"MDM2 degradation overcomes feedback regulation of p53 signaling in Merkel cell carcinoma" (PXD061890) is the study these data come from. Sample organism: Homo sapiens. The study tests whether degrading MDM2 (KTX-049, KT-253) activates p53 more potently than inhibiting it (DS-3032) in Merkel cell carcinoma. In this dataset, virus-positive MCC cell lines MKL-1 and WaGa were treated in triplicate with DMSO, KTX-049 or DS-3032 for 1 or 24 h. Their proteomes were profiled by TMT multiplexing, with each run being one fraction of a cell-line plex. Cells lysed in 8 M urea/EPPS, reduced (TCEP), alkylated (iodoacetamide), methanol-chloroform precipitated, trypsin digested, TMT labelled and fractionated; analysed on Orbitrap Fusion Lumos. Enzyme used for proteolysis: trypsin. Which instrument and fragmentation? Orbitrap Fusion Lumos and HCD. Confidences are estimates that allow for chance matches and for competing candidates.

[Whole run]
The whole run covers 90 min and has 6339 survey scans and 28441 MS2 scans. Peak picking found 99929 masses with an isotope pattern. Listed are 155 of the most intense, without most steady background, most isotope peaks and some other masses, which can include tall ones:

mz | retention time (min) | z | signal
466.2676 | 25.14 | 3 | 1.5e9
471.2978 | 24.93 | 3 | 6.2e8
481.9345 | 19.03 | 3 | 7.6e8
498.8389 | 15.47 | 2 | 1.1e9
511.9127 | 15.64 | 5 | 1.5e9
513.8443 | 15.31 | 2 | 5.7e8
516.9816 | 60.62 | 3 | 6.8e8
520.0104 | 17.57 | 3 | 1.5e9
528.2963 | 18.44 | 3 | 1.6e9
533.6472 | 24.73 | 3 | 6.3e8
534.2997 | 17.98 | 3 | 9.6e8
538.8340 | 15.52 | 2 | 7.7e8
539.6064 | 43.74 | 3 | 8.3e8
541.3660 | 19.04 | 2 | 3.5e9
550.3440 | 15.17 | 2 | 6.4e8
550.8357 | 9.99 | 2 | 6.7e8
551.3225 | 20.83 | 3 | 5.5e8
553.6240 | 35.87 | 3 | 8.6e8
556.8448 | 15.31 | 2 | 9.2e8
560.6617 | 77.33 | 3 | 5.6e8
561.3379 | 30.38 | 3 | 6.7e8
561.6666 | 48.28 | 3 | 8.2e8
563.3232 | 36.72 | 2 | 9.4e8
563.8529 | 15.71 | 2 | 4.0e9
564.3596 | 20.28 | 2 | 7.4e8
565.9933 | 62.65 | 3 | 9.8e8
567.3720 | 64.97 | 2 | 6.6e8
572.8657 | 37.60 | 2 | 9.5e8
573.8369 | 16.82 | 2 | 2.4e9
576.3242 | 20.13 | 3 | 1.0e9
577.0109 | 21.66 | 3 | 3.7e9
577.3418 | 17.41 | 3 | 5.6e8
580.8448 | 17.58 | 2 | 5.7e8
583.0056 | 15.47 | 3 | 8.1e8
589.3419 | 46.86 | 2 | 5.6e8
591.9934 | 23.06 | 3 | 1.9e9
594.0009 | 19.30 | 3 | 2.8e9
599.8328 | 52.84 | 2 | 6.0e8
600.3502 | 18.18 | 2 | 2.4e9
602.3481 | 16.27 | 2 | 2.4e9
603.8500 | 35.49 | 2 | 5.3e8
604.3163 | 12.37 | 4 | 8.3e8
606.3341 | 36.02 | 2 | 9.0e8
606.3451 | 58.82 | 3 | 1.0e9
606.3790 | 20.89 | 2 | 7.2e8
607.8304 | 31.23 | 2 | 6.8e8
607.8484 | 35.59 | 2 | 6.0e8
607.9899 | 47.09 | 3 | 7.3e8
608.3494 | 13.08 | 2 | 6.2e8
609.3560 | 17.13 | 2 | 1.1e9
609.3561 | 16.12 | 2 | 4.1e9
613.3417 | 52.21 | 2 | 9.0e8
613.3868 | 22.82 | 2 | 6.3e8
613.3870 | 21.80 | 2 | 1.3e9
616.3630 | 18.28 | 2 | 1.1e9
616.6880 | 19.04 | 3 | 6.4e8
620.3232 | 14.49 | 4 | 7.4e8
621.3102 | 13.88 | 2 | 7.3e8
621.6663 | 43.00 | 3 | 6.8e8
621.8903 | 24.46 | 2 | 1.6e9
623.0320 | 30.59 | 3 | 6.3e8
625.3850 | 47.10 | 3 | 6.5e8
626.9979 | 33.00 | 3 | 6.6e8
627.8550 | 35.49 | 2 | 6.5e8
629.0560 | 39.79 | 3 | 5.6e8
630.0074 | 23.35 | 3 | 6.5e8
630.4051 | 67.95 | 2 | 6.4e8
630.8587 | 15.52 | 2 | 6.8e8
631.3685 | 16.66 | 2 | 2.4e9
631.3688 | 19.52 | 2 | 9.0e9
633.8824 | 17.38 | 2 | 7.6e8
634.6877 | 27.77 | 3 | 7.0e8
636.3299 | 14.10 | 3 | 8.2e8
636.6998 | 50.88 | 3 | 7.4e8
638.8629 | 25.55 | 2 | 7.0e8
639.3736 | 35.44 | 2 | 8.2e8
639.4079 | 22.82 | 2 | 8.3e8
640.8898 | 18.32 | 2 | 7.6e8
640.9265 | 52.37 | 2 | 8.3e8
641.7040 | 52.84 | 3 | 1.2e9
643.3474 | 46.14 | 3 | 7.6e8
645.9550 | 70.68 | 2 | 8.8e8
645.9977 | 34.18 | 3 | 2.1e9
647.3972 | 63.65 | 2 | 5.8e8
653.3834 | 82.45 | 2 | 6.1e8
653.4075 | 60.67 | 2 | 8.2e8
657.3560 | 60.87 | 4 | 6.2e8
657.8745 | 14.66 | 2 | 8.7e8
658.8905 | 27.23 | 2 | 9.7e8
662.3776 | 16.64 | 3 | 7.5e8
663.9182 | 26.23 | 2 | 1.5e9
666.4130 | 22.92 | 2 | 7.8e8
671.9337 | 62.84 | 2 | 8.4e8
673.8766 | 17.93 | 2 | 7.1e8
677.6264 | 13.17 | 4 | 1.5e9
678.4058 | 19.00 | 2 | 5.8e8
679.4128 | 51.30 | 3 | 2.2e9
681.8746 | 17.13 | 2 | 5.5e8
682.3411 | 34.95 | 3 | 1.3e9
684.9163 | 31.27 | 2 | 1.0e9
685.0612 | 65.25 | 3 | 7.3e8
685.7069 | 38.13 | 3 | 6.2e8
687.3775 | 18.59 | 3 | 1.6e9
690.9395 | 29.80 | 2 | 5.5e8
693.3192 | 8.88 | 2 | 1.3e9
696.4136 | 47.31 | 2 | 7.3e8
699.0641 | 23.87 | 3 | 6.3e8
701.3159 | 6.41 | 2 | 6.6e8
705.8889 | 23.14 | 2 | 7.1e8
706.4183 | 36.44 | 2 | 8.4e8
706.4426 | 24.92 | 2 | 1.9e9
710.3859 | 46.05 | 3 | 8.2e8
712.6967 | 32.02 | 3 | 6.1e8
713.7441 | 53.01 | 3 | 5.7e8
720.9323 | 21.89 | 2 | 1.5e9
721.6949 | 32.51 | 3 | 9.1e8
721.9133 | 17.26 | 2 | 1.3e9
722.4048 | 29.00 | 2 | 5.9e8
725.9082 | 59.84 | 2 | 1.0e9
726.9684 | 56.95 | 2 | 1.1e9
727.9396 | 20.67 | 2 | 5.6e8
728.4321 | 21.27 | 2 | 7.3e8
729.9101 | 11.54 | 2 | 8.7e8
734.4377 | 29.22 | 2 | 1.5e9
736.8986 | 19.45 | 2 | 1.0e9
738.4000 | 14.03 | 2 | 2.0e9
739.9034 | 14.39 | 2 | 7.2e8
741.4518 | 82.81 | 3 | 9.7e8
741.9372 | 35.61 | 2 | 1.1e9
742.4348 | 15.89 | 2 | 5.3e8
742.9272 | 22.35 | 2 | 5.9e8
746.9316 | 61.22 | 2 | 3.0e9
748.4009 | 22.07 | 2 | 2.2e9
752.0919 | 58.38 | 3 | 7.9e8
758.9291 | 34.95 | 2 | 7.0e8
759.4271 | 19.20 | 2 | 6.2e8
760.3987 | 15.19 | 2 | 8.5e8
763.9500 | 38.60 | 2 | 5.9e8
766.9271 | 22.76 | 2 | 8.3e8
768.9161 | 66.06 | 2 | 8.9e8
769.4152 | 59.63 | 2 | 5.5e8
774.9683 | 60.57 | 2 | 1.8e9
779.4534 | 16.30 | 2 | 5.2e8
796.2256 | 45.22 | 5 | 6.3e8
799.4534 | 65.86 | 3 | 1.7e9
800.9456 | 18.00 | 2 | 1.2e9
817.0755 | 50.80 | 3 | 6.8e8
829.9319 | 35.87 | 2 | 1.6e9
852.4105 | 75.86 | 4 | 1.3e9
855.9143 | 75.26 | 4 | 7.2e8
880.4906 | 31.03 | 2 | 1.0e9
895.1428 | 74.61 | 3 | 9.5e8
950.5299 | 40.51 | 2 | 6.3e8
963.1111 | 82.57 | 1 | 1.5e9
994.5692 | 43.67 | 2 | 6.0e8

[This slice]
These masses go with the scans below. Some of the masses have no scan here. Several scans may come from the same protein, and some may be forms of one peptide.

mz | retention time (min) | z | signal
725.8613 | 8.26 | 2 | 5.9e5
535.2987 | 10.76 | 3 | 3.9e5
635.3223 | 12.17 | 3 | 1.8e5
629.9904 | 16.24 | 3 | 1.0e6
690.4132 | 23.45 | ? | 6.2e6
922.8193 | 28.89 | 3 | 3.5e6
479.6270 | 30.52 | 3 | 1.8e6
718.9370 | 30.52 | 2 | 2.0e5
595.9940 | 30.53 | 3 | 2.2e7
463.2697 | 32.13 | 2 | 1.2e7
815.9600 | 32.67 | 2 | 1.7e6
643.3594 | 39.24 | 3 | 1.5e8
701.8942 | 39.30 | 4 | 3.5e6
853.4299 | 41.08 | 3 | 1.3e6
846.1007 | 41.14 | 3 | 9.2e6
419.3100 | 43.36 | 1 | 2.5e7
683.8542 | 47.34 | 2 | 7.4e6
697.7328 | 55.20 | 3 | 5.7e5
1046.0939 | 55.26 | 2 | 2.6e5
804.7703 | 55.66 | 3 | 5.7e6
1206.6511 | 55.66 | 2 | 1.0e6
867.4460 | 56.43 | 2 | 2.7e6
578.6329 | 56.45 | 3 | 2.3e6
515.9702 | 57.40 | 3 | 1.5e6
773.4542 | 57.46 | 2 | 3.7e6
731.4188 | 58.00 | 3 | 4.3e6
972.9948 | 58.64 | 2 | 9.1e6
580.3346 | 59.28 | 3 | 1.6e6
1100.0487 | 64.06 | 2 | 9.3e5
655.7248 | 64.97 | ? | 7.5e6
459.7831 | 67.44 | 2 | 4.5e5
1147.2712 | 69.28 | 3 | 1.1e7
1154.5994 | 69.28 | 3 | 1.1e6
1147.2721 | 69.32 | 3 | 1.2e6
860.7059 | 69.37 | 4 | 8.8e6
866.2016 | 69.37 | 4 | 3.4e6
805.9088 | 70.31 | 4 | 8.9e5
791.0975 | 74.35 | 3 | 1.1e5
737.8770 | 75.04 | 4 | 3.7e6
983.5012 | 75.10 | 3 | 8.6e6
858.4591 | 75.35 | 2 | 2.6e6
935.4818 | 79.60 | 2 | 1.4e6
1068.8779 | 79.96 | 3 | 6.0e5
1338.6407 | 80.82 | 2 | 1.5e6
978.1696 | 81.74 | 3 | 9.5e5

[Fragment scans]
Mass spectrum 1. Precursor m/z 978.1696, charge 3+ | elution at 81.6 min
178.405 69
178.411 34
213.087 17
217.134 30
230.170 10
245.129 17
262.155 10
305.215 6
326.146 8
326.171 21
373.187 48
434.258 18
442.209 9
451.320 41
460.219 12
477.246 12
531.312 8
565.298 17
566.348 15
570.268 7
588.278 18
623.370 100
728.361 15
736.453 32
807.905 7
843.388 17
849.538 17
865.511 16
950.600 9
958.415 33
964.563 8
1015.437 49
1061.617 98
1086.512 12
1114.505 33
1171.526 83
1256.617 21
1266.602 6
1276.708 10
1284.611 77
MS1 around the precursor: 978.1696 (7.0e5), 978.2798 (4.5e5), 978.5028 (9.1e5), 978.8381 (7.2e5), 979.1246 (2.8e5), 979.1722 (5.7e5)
Potential peptides:
- [TMTpro]-EMYDDGVGLPFQSQPDLIGDK[TMTpro] | 0.99
Source protein: Protein O-GlcNAcase (OGA, O60502)
Interpreted peaks: y1 451.320; y2 566.348; y3 623.370; y4 736.453; y5 849.538; y6 964.563; y7 1061.617; y7^2+ 531.312; y9 1276.708; b1 434.258; b2 565.298; b3 728.361; b4 843.388; b5 958.415; b6 1015.437; b7 1114.505; b8 1171.526; b9 1284.611; b9-18 1266.602; a7 1086.512; a9 1256.617; int. PD 213.087; int. PF-28 217.134; int. PF 245.129; int. PDL 326.171; int. PFQ 373.187; int. PFQS 460.219; int. PFQSQ 588.278; whole tag 305.215

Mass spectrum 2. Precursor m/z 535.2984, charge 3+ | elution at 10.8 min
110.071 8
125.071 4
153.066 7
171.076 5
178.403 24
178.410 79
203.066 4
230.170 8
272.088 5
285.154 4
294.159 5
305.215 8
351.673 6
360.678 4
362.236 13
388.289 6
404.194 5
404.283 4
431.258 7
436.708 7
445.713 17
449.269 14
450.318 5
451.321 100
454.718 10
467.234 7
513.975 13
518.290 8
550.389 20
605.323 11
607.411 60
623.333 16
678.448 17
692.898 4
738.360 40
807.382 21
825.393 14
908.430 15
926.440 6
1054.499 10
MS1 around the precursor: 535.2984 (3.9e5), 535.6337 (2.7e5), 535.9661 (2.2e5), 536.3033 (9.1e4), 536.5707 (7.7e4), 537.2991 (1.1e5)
Potential peptides:
- [TMTpro]-GSSSDSTAGVK[TMTpro] | 0.99
Source protein: Actin-histidine N-methyltransferase (SETD3, Q86TU7)
Interpreted peaks: y1 451.321; y2 550.389; y3 607.411; y4 678.448; b1 362.236; b2 449.269; b4 623.333; b5 738.360; b6 825.393; b7 926.440; b9 1054.499; b2-18 431.258; b3-18 518.290; b4-18 605.323; b6-18 807.382; b7-18 908.430; int. SD 203.066; whole tag 305.215

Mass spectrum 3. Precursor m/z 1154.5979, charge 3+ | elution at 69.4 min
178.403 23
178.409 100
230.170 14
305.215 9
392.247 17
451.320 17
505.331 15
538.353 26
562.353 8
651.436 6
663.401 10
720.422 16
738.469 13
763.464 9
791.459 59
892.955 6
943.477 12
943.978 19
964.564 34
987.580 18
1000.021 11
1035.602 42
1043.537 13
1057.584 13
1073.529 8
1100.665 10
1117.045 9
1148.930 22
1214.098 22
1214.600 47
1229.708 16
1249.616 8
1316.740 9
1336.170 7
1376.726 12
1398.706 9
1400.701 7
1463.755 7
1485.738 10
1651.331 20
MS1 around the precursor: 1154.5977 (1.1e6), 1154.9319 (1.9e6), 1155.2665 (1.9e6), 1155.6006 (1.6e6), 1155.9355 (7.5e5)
Potential peptides:
- [TMTpro]-SLGTGAPVIESPYGETISPEDAPESISK[TMTpro] with a sodium ion in place of a proton (+21.982 Da) (unlocalised) | 0.90
Source protein: Cleavage stimulation factor subunit 2 (CSTF2, P33240)
Interpreted peaks: y1 451.320; y2 538.353; y3 651.436; y4 738.469; y6 964.564; y7 1035.602; y10 1376.726; y11 1463.755; y15^2+ 943.477; y17^2+ 1073.529; y18^2+ 1117.045; y22^2+ 1336.170; b1 392.247; b2 505.331; b3 562.353; b4 663.401; b5 720.422; b6 791.459; b8 987.580; b9 1100.665; b10 1229.708; b11 1316.740; a6 763.464; precursor-17^3+ 1148.930; whole tag 305.215; y15^2+ isotope 943.978

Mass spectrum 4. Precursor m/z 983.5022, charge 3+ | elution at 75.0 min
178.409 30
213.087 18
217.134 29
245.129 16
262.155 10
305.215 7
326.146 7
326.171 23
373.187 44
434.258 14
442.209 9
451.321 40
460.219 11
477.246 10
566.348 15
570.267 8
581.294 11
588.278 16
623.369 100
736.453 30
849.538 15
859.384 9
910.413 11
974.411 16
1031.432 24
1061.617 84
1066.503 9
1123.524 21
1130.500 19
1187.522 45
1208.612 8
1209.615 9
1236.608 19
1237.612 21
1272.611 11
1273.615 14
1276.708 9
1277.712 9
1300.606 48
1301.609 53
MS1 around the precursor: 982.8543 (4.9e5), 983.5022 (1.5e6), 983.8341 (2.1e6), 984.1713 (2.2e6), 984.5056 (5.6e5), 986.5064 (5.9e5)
Relative to scan 1, this peptide measures about 16.00 Da heavier. The peaks in common include that scan's b1, y1, y2, y3, y4, y5, y7 and y9. Shifted by that mass: that scan's b2 to 581.294, b4 to 859.384, b5 to 974.411, b6 to 1031.432, b7 to 1130.500.
Potential peptides:
- [TMTpro]-EM[Oxidation]YDDGVGLPFQSQPDLIGDK[TMTpro] | 0.99
Source protein: Protein O-GlcNAcase (OGA, O60502)
Interpreted peaks: y1 451.321; y2 566.348; y3 623.369; y4 736.453; y5 849.538; y7 1061.617; y9 1276.708; b1 434.258; b2 581.294; b4 859.384; b5 974.411; b6 1031.432; b7 1130.500; b8 1187.522; b9 1300.606; b5-64 910.413; b7-64 1066.503; b8-64 1123.524; b9-64 1236.608; a9 1272.611; int. PD 213.087; int. PF-28 217.134; int. PF 245.129; int. PDL 326.171; int. PFQ 373.187; int. PFQS 460.219; int. PFQSQ 588.278; whole tag 305.215; b9-64 isotope 1237.612; a9 isotope 1273.615; y9 isotope 1277.712; b9 isotope 1301.609

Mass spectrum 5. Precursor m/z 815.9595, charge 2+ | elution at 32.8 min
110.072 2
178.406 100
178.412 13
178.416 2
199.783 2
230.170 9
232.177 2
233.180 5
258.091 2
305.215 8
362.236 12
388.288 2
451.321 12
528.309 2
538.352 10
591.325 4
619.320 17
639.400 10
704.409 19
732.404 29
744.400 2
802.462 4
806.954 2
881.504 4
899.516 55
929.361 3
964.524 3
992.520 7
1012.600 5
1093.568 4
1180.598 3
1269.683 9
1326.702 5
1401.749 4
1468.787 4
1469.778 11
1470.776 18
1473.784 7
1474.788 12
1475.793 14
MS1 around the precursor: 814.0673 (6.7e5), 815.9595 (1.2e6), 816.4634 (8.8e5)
Potential peptides:
- [TMTpro]-GPC[Carbamidomethyl]LPYTSK[TMTpro] | 0.99
Source protein: Dymeclin (DYM, Q7RTS9)
Interpreted peaks: y1 451.321; y2 538.352; y3 639.400; y4 802.462; y5 899.516; y6 1012.600; y8 1269.683; b1 362.236; b3 619.320; b4 732.404; b6 992.520; b7 1093.568; b8 1180.598; y5-18 881.504; a3 591.325; a4 704.409; a6 964.524; precursor-18^2+ 806.954; int. PC[Carbamidomethyl] 258.091; whole tag 305.215

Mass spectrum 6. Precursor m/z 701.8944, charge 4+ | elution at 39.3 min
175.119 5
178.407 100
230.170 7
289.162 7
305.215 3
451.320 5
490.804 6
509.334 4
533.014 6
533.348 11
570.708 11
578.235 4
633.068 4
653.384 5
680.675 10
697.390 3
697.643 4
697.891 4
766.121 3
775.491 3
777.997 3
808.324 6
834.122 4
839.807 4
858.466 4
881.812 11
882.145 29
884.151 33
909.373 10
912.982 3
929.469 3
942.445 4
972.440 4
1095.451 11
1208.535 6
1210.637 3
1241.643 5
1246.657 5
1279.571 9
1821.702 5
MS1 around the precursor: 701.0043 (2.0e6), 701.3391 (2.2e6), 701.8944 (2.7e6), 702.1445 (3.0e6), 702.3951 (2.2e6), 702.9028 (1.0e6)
Potential peptides:
- [TMTpro]-AK[TMTpro]GDK[TMTpro]IAIWTTEC[Carbamidomethyl]ENR | 0.99
Source protein: Eukaryotic translation initiation factor 4E (EIF4E, P06730)
Interpreted peaks: y1 175.119; y2 289.162; y4 578.235; y6 808.324; y7 909.373; y8 1095.451; y9 1208.535; y10 1279.571; y12^2+ 912.982; b4^2+ 490.804; b6^3+ 509.334; b7^3+ 533.014; b8^3+ 570.708; precursor-18^4+ 697.390; precursor-17^4+ 697.643; whole tag 305.215; b7^3+ isotope 533.348; precursor-17^4+ isotope 697.891

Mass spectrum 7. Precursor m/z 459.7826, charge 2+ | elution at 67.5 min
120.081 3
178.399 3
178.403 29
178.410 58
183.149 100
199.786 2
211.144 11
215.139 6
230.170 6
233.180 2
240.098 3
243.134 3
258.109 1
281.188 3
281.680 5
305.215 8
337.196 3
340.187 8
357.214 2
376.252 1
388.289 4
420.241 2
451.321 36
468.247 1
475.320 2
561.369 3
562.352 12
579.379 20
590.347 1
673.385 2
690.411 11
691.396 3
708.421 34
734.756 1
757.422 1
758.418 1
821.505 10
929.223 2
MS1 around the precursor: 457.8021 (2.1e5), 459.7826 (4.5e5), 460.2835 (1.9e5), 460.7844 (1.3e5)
Potential peptides: unidentified

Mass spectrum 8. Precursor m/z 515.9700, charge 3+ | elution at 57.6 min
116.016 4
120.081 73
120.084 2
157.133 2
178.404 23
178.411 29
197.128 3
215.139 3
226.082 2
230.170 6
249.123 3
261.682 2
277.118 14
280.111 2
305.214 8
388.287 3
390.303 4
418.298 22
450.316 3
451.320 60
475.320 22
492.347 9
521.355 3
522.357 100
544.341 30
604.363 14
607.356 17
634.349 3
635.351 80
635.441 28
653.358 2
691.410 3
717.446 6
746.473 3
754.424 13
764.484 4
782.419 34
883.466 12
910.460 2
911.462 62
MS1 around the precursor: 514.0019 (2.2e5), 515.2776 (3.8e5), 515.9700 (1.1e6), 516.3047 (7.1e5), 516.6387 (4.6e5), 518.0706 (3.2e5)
Potential peptides:
- [TMTpro]-LGC[Carbamidomethyl]FEIAK[TMTpro] | 0.99
Source protein: Protein O-GlcNAcase (OGA, O60502)
Interpreted peaks: y1 451.320; y2 522.357; y2^2+ 261.682; y3 635.441; y4 764.484; b1 418.298; b2 475.320; b3 635.351; b4 782.419; b5 911.462; y4-18 746.473; a1 390.303; a3 607.356; a4 754.424; a5 883.466; int. FE-28 249.123; int. FE 277.118; imm(F) 120.081; whole tag 305.214

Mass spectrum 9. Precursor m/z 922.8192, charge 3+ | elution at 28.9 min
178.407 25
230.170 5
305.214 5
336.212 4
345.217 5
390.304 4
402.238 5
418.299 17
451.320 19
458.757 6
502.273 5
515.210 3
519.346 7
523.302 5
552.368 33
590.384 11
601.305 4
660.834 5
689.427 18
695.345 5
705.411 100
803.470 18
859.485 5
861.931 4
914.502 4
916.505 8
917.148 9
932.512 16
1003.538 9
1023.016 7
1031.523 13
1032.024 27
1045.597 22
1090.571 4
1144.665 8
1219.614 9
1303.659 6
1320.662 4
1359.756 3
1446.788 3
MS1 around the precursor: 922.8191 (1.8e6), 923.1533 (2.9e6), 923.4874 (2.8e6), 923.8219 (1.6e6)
Potential peptides:
- [TMTpro]-LTADPGGSSETSSQVLENHTK[TMTpro] | 0.99
Source protein: DNA repair protein complementing XP-C cells (XPC, Q01831)
Interpreted peaks: y1 451.320; y2 552.368; y3 689.427; y3^2+ 345.217; y4 803.470; y4^2+ 402.238; y5 932.512; y6 1045.597; y6^2+ 523.302; y7 1144.665; y9 1359.756; y10 1446.788; y17^2+ 1031.523; b1 418.299; b2 519.346; b3 590.384; b4 705.411; b6 859.485; b7 916.505; b8 1003.538; b9 1090.571; b10 1219.614; b11 1320.662; y3-18^2+ 336.212; y5-18 914.502; y17-17^2+ 1023.016; a1 390.304; precursor-17^3+ 917.148; int. PGGSSE 515.210; whole tag 305.214; y17^2+ isotope 1032.024

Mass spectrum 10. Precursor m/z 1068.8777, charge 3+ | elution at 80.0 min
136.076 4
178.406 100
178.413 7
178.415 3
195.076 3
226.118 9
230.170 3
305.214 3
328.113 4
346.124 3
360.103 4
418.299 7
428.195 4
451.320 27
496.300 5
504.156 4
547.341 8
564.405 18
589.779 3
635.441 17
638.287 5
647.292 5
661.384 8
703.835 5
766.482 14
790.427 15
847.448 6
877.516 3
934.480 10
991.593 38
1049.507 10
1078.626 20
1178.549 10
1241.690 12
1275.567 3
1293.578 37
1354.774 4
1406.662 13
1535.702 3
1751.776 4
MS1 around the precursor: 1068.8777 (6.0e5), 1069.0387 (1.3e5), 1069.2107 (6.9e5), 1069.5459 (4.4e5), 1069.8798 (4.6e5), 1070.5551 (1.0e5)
Potential peptides:
- [TMTpro]-LENEGSDEDIETDVLYSPQMALK[TMTpro] | 0.99
Source protein: Protein O-GlcNAcase (OGA, O60502)
Interpreted peaks: y1 451.320; y2 564.405; y3 635.441; y4 766.482; y6 991.593; y6^2+ 496.300; y7 1078.626; y8 1241.690; y9 1354.774; b1 418.299; b2 547.341; b3 661.384; b4 790.427; b5 847.448; b6 934.480; b7 1049.507; b8 1178.549; b9 1293.578; b10 1406.662; b11 1535.702; b13 1751.776; y5-17 877.516; b9-18 1275.567; int. PQ 226.118; int. ETD-18 328.113; int. ETD 346.124; int. DED 360.103; int. PQMA 428.195; imm(Y) 136.076; whole tag 305.214

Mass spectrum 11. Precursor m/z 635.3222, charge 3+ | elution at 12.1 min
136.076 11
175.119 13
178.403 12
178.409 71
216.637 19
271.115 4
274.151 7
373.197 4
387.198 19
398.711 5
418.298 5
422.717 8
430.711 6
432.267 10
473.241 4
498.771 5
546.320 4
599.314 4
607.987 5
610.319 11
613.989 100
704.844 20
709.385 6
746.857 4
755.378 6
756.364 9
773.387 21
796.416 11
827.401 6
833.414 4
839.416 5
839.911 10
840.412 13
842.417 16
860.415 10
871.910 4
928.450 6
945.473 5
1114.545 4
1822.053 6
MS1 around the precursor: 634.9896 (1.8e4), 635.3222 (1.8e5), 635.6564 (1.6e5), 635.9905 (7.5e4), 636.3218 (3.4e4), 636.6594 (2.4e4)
Potential peptides:
- [TMTpro]-TM[Oxidation]GYSVTAPEDTRR | 0.99
Source protein: Phosphomannomutase 2 (PMM2, O15305)
Interpreted peaks: y1 175.119; y3 432.267; y3^2+ 216.637; y4^2+ 274.151; y6^2+ 387.198; y7^2+ 422.717; y8 945.473; y8^2+ 473.241; b3 610.319; b4 773.387; b5 860.415; y6-17 756.364; y7-17 827.401; y8-17 928.450; y10-17 1114.545; b3-64 546.320; b4-64 709.385; b4-18 755.378; b5-64 796.416; precursor-64^3+ 613.989; imm(Y) 136.076

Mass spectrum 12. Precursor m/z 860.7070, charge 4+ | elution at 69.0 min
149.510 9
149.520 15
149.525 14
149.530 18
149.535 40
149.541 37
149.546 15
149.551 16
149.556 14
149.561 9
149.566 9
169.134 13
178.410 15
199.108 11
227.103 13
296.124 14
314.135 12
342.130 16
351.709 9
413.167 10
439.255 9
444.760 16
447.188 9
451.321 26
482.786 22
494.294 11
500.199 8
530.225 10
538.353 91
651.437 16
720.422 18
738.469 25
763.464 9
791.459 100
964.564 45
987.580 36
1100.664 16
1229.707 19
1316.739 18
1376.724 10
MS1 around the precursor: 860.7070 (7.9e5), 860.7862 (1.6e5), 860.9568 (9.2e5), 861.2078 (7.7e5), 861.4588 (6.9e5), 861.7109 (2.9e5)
Compared with scan 3, this peptide measures about 21.97 Da lighter. Recurring here: that scan's b10, b11, y1, y2, y3, y4, y6 and y10.
Potential peptides:
- [TMTpro]-SLGTGAPVIESPYGETISPEDAPESISK[TMTpro] | 0.90
Source protein: Cleavage stimulation factor subunit 2 (CSTF2, P33240)
Interpreted peaks: y1 451.321; y2 538.353; y3 651.437; y4 738.469; y6 964.564; y6^2+ 482.786; y10 1376.724; b5 720.422; b6 791.459; b8 987.580; b9 1100.664; b10 1229.707; b11 1316.739; a6 763.464; int. PE-28 199.108; int. PE 227.103; int. ESP-18 296.124; int. ESP 314.135; int. PED 342.130; int. PEDA 413.167; int. PVIE 439.255; int. PYGE 447.188

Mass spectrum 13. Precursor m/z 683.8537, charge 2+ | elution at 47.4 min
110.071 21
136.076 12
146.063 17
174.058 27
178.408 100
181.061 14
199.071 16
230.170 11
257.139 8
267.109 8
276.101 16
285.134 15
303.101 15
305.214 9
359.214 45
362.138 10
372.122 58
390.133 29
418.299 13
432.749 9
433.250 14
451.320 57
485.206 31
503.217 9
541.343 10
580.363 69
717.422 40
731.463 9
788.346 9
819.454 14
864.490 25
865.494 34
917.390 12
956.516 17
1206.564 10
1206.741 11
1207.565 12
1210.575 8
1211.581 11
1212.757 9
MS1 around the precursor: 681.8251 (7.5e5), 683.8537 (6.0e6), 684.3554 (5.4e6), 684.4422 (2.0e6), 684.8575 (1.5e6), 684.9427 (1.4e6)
Potential peptides:
- [Acetyl]-MESIFHEK[TMTpro] | 0.99
Source protein: Ataxin-3 (ATXN3, P54252)
Interpreted peaks: y1 451.320; y2 580.363; y3 717.422; y4 864.490; y4^2+ 432.749; b1 174.058; b2 303.101; b3 390.133; b4 503.217; b3-18 372.122; b4-18 485.206; a1 146.063; a3 362.138; int. FH-28 257.139; int. HE 267.109; int. FH 285.134; imm(H) 110.071; whole tag 305.214

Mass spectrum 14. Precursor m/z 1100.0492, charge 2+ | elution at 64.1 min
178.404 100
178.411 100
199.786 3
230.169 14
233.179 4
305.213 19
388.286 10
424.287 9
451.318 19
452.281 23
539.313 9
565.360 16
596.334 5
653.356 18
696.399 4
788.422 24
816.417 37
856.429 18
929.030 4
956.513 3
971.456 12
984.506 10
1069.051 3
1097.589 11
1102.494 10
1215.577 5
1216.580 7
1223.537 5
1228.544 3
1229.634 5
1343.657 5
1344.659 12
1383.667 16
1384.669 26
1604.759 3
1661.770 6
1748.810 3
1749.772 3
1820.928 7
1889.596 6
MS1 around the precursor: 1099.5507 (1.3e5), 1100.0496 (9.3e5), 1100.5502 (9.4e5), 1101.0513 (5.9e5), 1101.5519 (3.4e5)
Potential peptides:
- [TMTpro]-FSGGYPALMDC[Carbamidomethyl]MNK[TMTpro] | 0.99
Source protein: Protein NipSnap homolog 1 (NIPSNAP1, Q9BPW8)
Interpreted peaks: y1 451.318; y2 565.360; y3 696.399; y4 856.429; y5 971.456; y6 1102.494; y7 1215.577; y9 1383.667; b1 452.281; b2 539.313; b3 596.334; b4 653.356; b5 816.417; b7 984.506; b8 1097.589; b10 1343.657; a1 424.287; a5 788.422; a7 956.513; whole tag 305.213; y7 isotope 1216.580; y9 isotope 1384.669

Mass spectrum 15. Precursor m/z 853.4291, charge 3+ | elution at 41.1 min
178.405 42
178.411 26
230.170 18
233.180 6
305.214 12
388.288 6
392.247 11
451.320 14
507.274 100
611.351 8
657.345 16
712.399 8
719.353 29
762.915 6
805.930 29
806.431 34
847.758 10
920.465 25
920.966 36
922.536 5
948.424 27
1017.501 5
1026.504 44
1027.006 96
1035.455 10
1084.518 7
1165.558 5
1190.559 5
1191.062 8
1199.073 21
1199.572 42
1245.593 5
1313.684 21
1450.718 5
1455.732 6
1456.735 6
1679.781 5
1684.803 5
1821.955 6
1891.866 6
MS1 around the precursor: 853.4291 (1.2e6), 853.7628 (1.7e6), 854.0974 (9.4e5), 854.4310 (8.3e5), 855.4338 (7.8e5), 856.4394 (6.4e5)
Potential peptides: no reliable match

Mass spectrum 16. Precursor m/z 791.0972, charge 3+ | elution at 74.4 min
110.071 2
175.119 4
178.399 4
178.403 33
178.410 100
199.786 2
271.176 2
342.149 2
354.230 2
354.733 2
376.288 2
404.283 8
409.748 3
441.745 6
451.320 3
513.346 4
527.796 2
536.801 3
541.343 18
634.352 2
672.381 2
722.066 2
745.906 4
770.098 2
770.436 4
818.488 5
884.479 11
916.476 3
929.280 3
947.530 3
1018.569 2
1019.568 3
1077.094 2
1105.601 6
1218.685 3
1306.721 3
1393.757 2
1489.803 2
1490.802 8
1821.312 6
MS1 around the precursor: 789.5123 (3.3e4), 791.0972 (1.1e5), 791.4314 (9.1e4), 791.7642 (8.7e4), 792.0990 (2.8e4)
Potential peptides:
- [TMTpro]-VHPPM[Oxidation]PSSLSAEAQAFLLR | 0.99
Source protein: Mitogen-activated protein kinase kinase kinase 6 (MAP3K6, O95382)
Interpreted peaks: y1 175.119; y7 818.488; y7^2+ 409.748; y8 947.530; y9 1018.569; y10 1105.601; y11 1218.685; y14 1489.803; b1 404.283; b2 541.343; b2^2+ 271.176; b5^2+ 441.745; a1 376.288; a2 513.346; int. PPM[Oxidation] 342.149; imm(H) 110.071; y9 isotope 1019.568

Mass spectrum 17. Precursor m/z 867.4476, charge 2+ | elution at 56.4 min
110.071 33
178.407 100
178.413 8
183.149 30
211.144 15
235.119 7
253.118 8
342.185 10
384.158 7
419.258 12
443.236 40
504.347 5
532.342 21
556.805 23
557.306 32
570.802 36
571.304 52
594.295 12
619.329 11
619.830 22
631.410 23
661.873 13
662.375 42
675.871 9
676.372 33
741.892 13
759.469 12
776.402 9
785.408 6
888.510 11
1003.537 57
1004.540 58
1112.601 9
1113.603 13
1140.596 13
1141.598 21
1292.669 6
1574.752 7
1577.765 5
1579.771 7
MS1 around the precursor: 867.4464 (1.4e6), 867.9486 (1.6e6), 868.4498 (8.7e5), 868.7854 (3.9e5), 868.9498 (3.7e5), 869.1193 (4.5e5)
Potential peptides:
- [TMTpro]-NIVQEDHPIMSF | 0.99
Source protein: WD repeat-containing protein 26 (WDR26, Q9H7D7)
Interpreted peaks: y2 253.118; y3 384.158; y5 594.295; b1 419.258; b2 532.342; b3 631.410; b4 759.469; b5 888.510; b6 1003.537; b7 1140.596; b7^2+ 570.802; b8^2+ 619.329; b9^2+ 675.871; a2 504.347; a7 1112.601; int. PIM 342.185; imm(H) 110.071; b6 isotope 1004.540

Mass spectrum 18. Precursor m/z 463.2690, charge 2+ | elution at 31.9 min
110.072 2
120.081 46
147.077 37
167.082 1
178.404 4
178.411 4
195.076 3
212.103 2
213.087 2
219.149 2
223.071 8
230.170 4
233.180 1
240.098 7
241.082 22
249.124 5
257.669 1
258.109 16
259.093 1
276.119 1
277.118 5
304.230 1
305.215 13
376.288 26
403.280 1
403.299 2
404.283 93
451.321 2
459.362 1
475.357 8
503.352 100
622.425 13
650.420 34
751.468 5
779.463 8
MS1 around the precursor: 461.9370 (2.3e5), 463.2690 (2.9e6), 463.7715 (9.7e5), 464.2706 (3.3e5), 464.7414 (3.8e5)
Potential peptides: unassigned

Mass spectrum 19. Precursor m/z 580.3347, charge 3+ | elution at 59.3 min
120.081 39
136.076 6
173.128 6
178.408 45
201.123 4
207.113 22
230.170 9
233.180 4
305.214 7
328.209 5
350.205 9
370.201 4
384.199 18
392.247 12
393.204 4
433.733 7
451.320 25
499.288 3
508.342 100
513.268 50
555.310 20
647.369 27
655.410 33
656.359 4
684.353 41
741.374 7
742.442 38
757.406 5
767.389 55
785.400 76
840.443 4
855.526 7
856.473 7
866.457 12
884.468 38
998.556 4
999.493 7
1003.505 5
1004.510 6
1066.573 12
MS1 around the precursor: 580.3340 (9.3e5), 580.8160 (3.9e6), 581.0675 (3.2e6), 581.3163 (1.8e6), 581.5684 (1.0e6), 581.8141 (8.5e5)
Potential peptides:
- [TMTpro]-SYETVLSFGK[TMTpro] | 0.99
Source protein: Receptor expression-enhancing protein 4 (REEP4, Q9H6H4)
Interpreted peaks: y1 451.320; y2 508.342; y3 655.410; y3^2+ 328.209; y4 742.442; y5 855.526; b1 392.247; b2 555.310; b3 684.353; b4 785.400; b5 884.468; b4-18 767.389; b5-18 866.457; b7-18 1066.573; a3 656.359; a4 757.406; a5 856.473; int. TV-28 173.128; int. TV 201.123; imm(F) 120.081; imm(Y) 136.076; whole tag 305.214

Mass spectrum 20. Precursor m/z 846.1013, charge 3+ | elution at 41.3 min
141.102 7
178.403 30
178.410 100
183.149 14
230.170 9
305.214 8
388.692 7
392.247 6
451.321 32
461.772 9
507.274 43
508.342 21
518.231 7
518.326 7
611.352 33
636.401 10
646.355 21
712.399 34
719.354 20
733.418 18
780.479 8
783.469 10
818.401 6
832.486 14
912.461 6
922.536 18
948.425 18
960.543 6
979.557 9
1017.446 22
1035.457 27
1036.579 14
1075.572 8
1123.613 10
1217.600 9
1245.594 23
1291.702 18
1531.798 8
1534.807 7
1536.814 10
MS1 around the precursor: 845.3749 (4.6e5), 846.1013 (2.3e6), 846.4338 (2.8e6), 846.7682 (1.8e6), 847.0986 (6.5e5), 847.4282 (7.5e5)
Potential peptides:
- [TMTpro]-SDPDGGDSPLPASGGPLTC[Carbamidomethyl]K[TMTpro] | 0.99
Source protein: Zinc finger protein 687 (ZNF687, Q8N1G0)
Interpreted peaks: y1 451.321; y2 611.352; y3 712.399; y5 922.536; y5^2+ 461.772; y6 979.557; y7 1036.579; y8 1123.613; y10 1291.702; y10^2+ 646.355; b1 392.247; b2 507.274; b4 719.354; b7 948.425; b8 1035.457; b10 1245.594; b8-18 1017.446; a10 1217.600; whole tag 305.214

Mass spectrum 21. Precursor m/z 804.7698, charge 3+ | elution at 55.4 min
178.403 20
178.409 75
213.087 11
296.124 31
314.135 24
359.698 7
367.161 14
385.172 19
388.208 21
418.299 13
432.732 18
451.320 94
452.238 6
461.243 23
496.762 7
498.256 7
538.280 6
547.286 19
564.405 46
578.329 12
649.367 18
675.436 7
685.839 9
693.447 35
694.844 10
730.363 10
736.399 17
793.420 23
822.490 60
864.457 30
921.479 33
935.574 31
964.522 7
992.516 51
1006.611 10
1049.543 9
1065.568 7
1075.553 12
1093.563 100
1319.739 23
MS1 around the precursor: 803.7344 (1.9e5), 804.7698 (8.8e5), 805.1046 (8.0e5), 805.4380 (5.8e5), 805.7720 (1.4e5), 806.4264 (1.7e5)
Potential peptides:
- [TMTpro]-LC[Carbamidomethyl]ASGAGATPDTAIEEIK[TMTpro] | 0.99
Source protein: Cytosolic Fe-S cluster assembly factor NUBP1 (NUBP1, P53384)
Interpreted peaks: y1 451.320; y2 564.405; y3 693.447; y4 822.490; y5 935.574; y6 1006.611; y9 1319.739; b1 418.299; b2 578.329; b3 649.367; b4 736.399; b5 793.420; b6 864.457; b7 921.479; b8 992.516; b9 1093.563; y3-18 675.436; b9-18 1075.553; a8 964.522; a9 1065.568; int. PD 213.087; int. TPD-18 296.124; int. TPD 314.135; int. ATPD 385.172; int. PDTAI 498.256

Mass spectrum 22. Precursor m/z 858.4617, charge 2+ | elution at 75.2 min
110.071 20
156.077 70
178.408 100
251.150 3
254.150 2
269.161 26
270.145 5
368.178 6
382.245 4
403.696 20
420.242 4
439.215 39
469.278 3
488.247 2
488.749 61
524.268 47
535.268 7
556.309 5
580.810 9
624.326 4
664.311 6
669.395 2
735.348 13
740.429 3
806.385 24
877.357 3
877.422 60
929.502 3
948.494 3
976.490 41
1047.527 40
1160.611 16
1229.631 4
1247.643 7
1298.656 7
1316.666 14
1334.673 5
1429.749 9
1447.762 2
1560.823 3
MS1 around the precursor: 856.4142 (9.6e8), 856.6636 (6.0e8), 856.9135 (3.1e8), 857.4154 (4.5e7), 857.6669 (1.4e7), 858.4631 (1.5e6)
Potential peptides: not identified

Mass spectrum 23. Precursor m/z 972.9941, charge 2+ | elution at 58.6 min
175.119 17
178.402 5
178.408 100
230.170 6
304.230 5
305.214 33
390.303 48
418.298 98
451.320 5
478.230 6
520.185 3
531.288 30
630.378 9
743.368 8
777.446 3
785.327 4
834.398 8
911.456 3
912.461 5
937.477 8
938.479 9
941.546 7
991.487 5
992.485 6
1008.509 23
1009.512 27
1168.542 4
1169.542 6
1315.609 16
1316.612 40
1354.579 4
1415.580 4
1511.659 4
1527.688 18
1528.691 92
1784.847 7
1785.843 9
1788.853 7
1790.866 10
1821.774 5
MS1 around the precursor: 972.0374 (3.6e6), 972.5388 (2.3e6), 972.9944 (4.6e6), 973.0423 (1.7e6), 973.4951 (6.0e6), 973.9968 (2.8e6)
Potential peptides:
- [TMTpro]-IPDFC[Carbamidomethyl]PPAPDQIDR | 0.99
Source protein: Dual specificity protein phosphatase 23 (DUSP23, Q9BVJ7)
Interpreted peaks: y1 175.119; y4 531.288; y6 743.368; y8 911.456; y9 1008.509; y10 1168.542; y11 1315.609; y13 1527.688; b1 418.298; b3 630.378; b4 777.446; b5 937.477; y9-17 991.487; a1 390.303; int. PPAPD 478.230; int. PDFC[Carbamidomethyl] 520.185; whole tag 305.214; b5 isotope 938.479; y9-17 isotope 992.485; y9 isotope 1009.512

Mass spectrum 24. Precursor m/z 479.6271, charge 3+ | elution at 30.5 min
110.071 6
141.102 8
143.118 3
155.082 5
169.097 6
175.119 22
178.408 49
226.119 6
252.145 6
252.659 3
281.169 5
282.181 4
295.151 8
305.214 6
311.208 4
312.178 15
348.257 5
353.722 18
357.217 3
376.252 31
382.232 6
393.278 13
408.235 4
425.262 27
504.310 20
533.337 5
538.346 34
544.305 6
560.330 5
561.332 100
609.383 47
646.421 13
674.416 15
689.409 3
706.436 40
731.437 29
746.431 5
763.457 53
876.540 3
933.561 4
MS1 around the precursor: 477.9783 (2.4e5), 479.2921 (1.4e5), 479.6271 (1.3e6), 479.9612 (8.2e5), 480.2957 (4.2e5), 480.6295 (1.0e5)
Potential peptides:
- [TMTpro]-AQGLGPALLHR | 0.99
Source protein: Mitogen-activated protein kinase kinase kinase 6 (MAP3K6, O95382)
Interpreted peaks: y1 175.119; y2 312.178; y3 425.262; y4 538.346; y5 609.383; y6 706.436; y6^2+ 353.722; y7 763.457; y7^2+ 382.232; y8 876.540; y9 933.561; b1 376.252; b2 504.310; b3 561.332; b4 674.416; b5 731.437; y2-17 295.151; y3-17 408.235; y6-17 689.409; y7-17 746.431; b3-17 544.305; a1 348.257; a3 533.337; a4 646.421; int. PA-28 141.102; int. GP 155.082; int. PA 169.097; int. GPA 226.119; int. PAL 282.181; imm(H) 110.071; whole tag 305.214

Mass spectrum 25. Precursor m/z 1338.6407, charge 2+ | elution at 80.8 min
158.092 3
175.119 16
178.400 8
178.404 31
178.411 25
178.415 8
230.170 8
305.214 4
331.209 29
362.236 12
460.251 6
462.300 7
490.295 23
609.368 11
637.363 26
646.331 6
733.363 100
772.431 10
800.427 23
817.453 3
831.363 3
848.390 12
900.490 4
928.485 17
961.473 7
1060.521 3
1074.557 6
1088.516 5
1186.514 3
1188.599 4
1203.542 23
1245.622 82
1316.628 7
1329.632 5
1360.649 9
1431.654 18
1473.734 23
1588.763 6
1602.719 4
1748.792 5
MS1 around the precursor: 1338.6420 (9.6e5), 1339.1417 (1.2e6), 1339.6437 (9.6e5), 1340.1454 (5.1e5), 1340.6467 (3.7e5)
Potential peptides:
- [TMTpro]-GQFYQC[Carbamidomethyl]DLDGNLLDSWEGVR | 0.99
Source protein: WD repeat-containing protein 26 (WDR26, Q9H7D7)
Interpreted peaks: y1 175.119; y3 331.209; y4 460.251; y5 646.331; y6 733.363; y7 848.390; y8 961.473; y9 1074.557; y10 1188.599; y11 1245.622; y12 1360.649; y13 1473.734; y14 1588.763; y15 1748.792; b1 362.236; b2 490.295; b3 637.363; b4 800.427; b5 928.485; b6 1088.516; b7 1203.542; b8 1316.628; b9 1431.654; b11 1602.719; y1-17 158.092; y7-17 831.363; b7-17 1186.514; a2 462.300; a3 609.368; a4 772.431; a5 900.490; a6 1060.521; precursor-18^2+ 1329.632; whole tag 305.214

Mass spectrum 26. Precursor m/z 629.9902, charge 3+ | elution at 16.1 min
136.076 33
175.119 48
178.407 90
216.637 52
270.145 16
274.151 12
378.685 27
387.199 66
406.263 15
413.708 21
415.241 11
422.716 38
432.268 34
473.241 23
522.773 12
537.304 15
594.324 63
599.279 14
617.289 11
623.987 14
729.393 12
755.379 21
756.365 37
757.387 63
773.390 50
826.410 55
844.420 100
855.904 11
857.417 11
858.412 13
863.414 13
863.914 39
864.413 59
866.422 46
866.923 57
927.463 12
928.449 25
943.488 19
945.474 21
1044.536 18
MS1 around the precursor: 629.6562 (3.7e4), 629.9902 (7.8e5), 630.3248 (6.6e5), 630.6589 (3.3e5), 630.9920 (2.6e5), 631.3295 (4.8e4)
Relative to scan 11, the neutral mass is about 16.00 Da lighter. Shared peaks include scan 11's y1, y3, y3^2+, y4^2+, y6^2+, y7^2+, y8 and y8^2+. Shifted by that mass: that scan's b3 to 594.324, b4 to 757.387, b5 to 844.420.
Potential peptides:
- [TMTpro]-TMGYSVTAPEDTRR | 0.99
Source protein: Phosphomannomutase 2 (PMM2, O15305)
Interpreted peaks: y1 175.119; y3 432.268; y3^2+ 216.637; y4^2+ 274.151; y6 773.390; y6^2+ 387.199; y7^2+ 422.716; y8 945.474; y8^2+ 473.241; y9^2+ 522.773; b1 406.263; b2 537.304; b3 594.324; b4 757.387; b5 844.420; b6 943.488; b7 1044.536; y3-17 415.241; y6-18 755.379; y6-17 756.365; y6-17^2+ 378.685; y7-18^2+ 413.708; y8-18 927.463; y8-17 928.449; b5-18 826.410; a4 729.393; precursor-18^3+ 623.987; int. TAP 270.145; int. PEDTR 599.279; imm(Y) 136.076

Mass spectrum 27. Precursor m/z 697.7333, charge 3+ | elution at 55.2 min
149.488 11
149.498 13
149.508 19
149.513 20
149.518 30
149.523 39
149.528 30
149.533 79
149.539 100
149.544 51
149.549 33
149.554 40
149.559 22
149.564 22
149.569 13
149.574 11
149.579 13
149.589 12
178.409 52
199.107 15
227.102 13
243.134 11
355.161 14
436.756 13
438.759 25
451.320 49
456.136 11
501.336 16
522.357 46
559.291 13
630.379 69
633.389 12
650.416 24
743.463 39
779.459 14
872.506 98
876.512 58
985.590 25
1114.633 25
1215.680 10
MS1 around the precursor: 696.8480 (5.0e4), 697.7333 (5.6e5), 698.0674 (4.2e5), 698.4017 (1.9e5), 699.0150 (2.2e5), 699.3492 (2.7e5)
Potential peptides:
- [TMTpro]-PVEIEIETPEQAK[TMTpro] | 0.99
Source protein: DNA repair protein complementing XP-C cells (XPC, Q01831)
Interpreted peaks: y1 451.320; y2 522.357; y3 650.416; y4 779.459; y5 876.512; y5^2+ 438.759; b2 501.336; b3 630.379; b4 743.463; b5 872.506; b6 985.590; b7 1114.633; b8 1215.680; y3-17 633.389; int. TP 199.107; int. PE 227.102; int. EI 243.134; int. PEQ 355.161

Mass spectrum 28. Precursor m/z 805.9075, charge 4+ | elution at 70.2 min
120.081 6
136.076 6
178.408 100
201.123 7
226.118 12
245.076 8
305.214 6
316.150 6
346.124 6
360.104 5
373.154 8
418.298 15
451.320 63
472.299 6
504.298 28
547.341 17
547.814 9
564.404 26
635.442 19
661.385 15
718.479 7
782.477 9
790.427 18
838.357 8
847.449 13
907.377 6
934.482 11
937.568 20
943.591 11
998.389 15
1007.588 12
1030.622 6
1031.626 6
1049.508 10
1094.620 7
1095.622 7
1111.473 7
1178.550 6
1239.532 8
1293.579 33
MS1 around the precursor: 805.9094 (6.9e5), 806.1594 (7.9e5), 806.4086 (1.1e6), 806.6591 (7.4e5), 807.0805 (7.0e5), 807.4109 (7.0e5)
Against scan 10, this peptide measures about 15.99 Da heavier. Shared peaks include scan 10's b5, b6, b7, b8, b9, y1, y2 and y3. Moved by the same mass, divided by the ion's charge: that scan's y4 to 782.477, y6 to 1007.588, y6^2+ to 504.298, y7 to 1094.620.
Potential peptides:
- [TMTpro]-LENEGSDEDIETDVLYSPQM[Oxidation]ALK[TMTpro] | 0.99
Source protein: Protein O-GlcNAcase (OGA, O60502)
Interpreted peaks: y1 451.320; y2 564.404; y3 635.442; y4 782.477; y6 1007.588; y6^2+ 504.298; y7 1094.620; y7^2+ 547.814; b1 418.298; b2 547.341; b3 661.385; b4 790.427; b5 847.449; b6 934.482; b7 1049.508; b8 1178.550; b9 1293.579; y4-64 718.479; y6-64 943.591; y6-64^2+ 472.299; y7-64 1030.622; int. PQ 226.118; int. DE 245.076; int. TDV 316.150; int. ETD 346.124; int. DED 360.104; int. PQM[Oxidation] 373.154; imm(Y) 136.076; whole tag 305.214; y7-64 isotope 1031.626; y7 isotope 1095.622

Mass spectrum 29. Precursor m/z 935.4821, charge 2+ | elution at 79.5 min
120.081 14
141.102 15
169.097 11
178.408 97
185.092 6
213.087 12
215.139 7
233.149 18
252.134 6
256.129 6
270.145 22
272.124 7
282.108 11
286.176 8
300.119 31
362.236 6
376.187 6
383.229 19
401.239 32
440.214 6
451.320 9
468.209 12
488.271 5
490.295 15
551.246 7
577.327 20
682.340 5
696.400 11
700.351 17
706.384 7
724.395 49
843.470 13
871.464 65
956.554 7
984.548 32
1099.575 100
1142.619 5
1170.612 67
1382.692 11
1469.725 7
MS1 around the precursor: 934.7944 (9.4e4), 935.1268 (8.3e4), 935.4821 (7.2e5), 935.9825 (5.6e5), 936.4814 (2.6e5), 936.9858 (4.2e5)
Potential peptides:
- [TMTpro]-GQSFFIDAPDSPATL | 0.99
Source protein: Cytosolic Fe-S cluster assembly factor NUBP1 (NUBP1, P53384)
Interpreted peaks: y2 233.149; y4 401.239; y5 488.271; y7 700.351; b1 362.236; b2 490.295; b3 577.327; b4 724.395; b5 871.464; b6 984.548; b7 1099.575; b8 1170.612; b10 1382.692; b11 1469.725; y2-18 215.139; y3-18 286.176; y4-18 383.229; y7-18 682.340; b4-18 706.384; a4 696.400; a5 843.470; a6 956.554; a8 1142.619; int. AP-28 141.102; int. AP 169.097; int. SP 185.092; int. PD 213.087; int. PAT-18 252.134; int. SPA 256.129; int. PAT 270.145; int. PDS-18 282.108; int. PDS 300.119; int. FID 376.187; int. PDSPA 468.209; imm(F) 120.081

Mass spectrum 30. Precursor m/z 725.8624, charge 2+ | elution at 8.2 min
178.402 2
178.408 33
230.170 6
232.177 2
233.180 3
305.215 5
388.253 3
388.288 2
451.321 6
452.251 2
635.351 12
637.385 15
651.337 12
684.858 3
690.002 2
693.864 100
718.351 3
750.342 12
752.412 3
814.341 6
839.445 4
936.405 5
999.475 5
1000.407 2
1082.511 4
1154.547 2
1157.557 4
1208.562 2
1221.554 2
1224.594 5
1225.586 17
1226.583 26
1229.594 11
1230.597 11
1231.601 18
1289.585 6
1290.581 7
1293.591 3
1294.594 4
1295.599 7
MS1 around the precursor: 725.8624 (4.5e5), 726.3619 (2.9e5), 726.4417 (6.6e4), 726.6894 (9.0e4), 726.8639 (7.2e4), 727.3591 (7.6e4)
Potential peptides:
- [TMTpro]-M[Oxidation]C[Carbamidomethyl]SDGEK[TMTpro] | 0.90
Source protein: DNA repair protein complementing XP-C cells (XPC, Q01831)
Interpreted peaks: y1 451.321; y3 637.385; y4 752.412; y5 839.445; y6 999.475; b1 452.251; b4 814.341; b6 1000.407; b4-64 750.342; b6-64 936.405; precursor-64^2+ 693.864; whole tag 305.215

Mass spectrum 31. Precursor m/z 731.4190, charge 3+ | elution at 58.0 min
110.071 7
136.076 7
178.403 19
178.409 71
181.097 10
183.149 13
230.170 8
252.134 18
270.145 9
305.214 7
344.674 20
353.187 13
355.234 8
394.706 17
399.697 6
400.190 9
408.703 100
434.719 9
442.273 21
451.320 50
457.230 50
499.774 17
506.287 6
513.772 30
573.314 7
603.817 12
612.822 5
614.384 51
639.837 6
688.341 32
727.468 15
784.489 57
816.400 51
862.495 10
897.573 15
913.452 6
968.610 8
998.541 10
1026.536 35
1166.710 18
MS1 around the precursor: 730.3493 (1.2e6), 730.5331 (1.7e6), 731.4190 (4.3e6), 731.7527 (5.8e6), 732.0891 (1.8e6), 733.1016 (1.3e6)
Potential peptides:
- [TMTpro]-HMDQPLPTAIGLYK[TMTpro] | 0.99
Source protein: DNA repair protein complementing XP-C cells (XPC, Q01831)
Interpreted peaks: y1 451.320; y2 614.384; y3 727.468; y4 784.489; y5 897.573; y6 968.610; y8 1166.710; b1 442.273; b2 573.314; b3 688.341; b3^2+ 344.674; b4 816.400; b4^2+ 408.703; b5 913.452; b5^2+ 457.230; b6 1026.536; b6^2+ 513.772; b8^2+ 612.822; b4-18^2+ 399.697; b4-17^2+ 400.190; b8-18^2+ 603.817; a6 998.541; int. PTA-18 252.134; int. PTA 270.145; int. AIGL 355.234; imm(H) 110.071; imm(Y) 136.076; whole tag 305.214

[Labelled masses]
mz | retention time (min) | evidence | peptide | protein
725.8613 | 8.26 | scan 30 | [TMTpro]-M[Oxidation]C[Carbamidomethyl]SDGEK[TMTpro] | XPC
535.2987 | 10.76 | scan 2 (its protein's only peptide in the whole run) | [TMTpro]-GSSSDSTAGVK[TMTpro] | SETD3 (rests on one peptide)
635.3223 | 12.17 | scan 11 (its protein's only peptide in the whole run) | [TMTpro]-TM[Oxidation]GYSVTAPEDTRR | PMM2 (rests on one peptide)
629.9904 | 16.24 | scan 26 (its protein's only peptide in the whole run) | [TMTpro]-TMGYSVTAPEDTRR | PMM2 (rests on one peptide)
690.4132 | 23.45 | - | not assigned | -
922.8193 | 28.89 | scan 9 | [TMTpro]-LTADPGGSSETSSQVLENHTK[TMTpro] | XPC
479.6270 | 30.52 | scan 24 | [TMTpro]-AQGLGPALLHR | MAP3K6
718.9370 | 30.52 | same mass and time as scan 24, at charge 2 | [TMTpro]-AQGLGPALLHR | MAP3K6
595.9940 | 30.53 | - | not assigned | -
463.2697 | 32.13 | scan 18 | not assigned | -
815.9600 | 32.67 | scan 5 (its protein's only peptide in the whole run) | [TMTpro]-GPC[Carbamidomethyl]LPYTSK[TMTpro] | DYM (rests on one peptide)
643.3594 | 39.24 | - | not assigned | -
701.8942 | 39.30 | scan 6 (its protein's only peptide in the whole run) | [TMTpro]-AK[TMTpro]GDK[TMTpro]IAIWTTEC[Carbamidomethyl]ENR | EIF4E (rests on one peptide)
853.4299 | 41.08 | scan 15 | not assigned | -
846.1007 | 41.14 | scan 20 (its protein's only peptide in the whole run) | [TMTpro]-SDPDGGDSPLPASGGPLTC[Carbamidomethyl]K[TMTpro] | ZNF687 (rests on one peptide)
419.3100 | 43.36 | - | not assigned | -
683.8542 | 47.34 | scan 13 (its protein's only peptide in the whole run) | [Acetyl]-MESIFHEK[TMTpro] | ATXN3 (rests on one peptide)
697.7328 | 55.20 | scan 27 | [TMTpro]-PVEIEIETPEQAK[TMTpro] | XPC
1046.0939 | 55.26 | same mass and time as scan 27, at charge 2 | [TMTpro]-PVEIEIETPEQAK[TMTpro] | XPC
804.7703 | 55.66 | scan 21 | [TMTpro]-LC[Carbamidomethyl]ASGAGATPDTAIEEIK[TMTpro] | NUBP1
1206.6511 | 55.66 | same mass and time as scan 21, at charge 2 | [TMTpro]-LC[Carbamidomethyl]ASGAGATPDTAIEEIK[TMTpro] | NUBP1
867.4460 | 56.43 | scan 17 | [TMTpro]-NIVQEDHPIMSF | WDR26
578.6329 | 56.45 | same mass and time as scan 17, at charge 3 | [TMTpro]-NIVQEDHPIMSF | WDR26
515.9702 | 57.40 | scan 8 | [TMTpro]-LGC[Carbamidomethyl]FEIAK[TMTpro] | OGA
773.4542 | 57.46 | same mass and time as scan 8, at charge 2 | [TMTpro]-LGC[Carbamidomethyl]FEIAK[TMTpro] | OGA
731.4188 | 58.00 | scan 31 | [TMTpro]-HMDQPLPTAIGLYK[TMTpro] | XPC
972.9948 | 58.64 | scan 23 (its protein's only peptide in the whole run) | [TMTpro]-IPDFC[Carbamidomethyl]PPAPDQIDR | DUSP23 (rests on one peptide)
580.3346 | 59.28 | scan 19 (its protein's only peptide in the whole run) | [TMTpro]-SYETVLSFGK[TMTpro] | REEP4 (rests on one peptide)
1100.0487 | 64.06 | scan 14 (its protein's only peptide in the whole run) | [TMTpro]-FSGGYPALMDC[Carbamidomethyl]MNK[TMTpro] | NIPSNAP1 (rests on one peptide)
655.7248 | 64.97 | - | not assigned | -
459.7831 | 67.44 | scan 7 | not assigned | -
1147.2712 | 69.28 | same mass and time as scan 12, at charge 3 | [TMTpro]-SLGTGAPVIESPYGETISPEDAPESISK[TMTpro] | CSTF2
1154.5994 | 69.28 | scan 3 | [TMTpro]-SLGTGAPVIESPYGETISPEDAPESISK[TMTpro] and a sodium ion in place of a proton (+21.982 Da), position not fixed by the fragments | CSTF2
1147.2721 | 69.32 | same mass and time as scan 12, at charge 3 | [TMTpro]-SLGTGAPVIESPYGETISPEDAPESISK[TMTpro] | CSTF2
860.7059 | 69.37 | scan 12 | [TMTpro]-SLGTGAPVIESPYGETISPEDAPESISK[TMTpro] | CSTF2
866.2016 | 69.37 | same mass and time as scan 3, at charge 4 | [TMTpro]-SLGTGAPVIESPYGETISPEDAPESISK[TMTpro] plus a sodium ion in place of a proton (+21.982 Da), site not determined | CSTF2
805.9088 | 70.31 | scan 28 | [TMTpro]-LENEGSDEDIETDVLYSPQM[Oxidation]ALK[TMTpro] | OGA
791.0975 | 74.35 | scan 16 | [TMTpro]-VHPPM[Oxidation]PSSLSAEAQAFLLR | MAP3K6
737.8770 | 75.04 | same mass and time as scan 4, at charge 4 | [TMTpro]-EM[Oxidation]YDDGVGLPFQSQPDLIGDK[TMTpro] | OGA
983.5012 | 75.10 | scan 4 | [TMTpro]-EM[Oxidation]YDDGVGLPFQSQPDLIGDK[TMTpro] | OGA
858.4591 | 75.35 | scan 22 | not assigned | -
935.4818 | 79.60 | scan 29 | [TMTpro]-GQSFFIDAPDSPATL | NUBP1
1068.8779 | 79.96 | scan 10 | [TMTpro]-LENEGSDEDIETDVLYSPQMALK[TMTpro] | OGA
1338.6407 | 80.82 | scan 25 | [TMTpro]-GQFYQC[Carbamidomethyl]DLDGNLLDSWEGVR | WDR26
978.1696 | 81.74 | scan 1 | [TMTpro]-EMYDDGVGLPFQSQPDLIGDK[TMTpro] | OGA

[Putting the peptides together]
- Scans 1, 4, 8, 10 and 28: 3 peptides of Protein O-GlcNAcase (OGA, O60502). These scans cover residues 359-381, 734-754 and 894-901 of its 916 residues.
- Scans 9, 27, 30 and 31: 4 peptides of DNA repair protein complementing XP-C cells (XPC, Q01831). These scans cover residues 162-174, 339-359, 513-519 and 629-642 of its 940 residues.
- Scans 16 and 24: 2 peptides of Mitogen-activated protein kinase kinase kinase 6 (MAP3K6, O95382). These scans cover residues 867-885 and 1068-1078 of its 1288 residues.
- Scans 17 and 25: 2 peptides of WD repeat-containing protein 26 (WDR26, Q9H7D7). These scans cover residues 468-487 and 521-532 of its 661 residues.
- Scans 21 and 29: 2 peptides of Cytosolic Fe-S cluster assembly factor NUBP1 (NUBP1, P53384). These scans cover residues 30-47 and 280-294 of its 320 residues.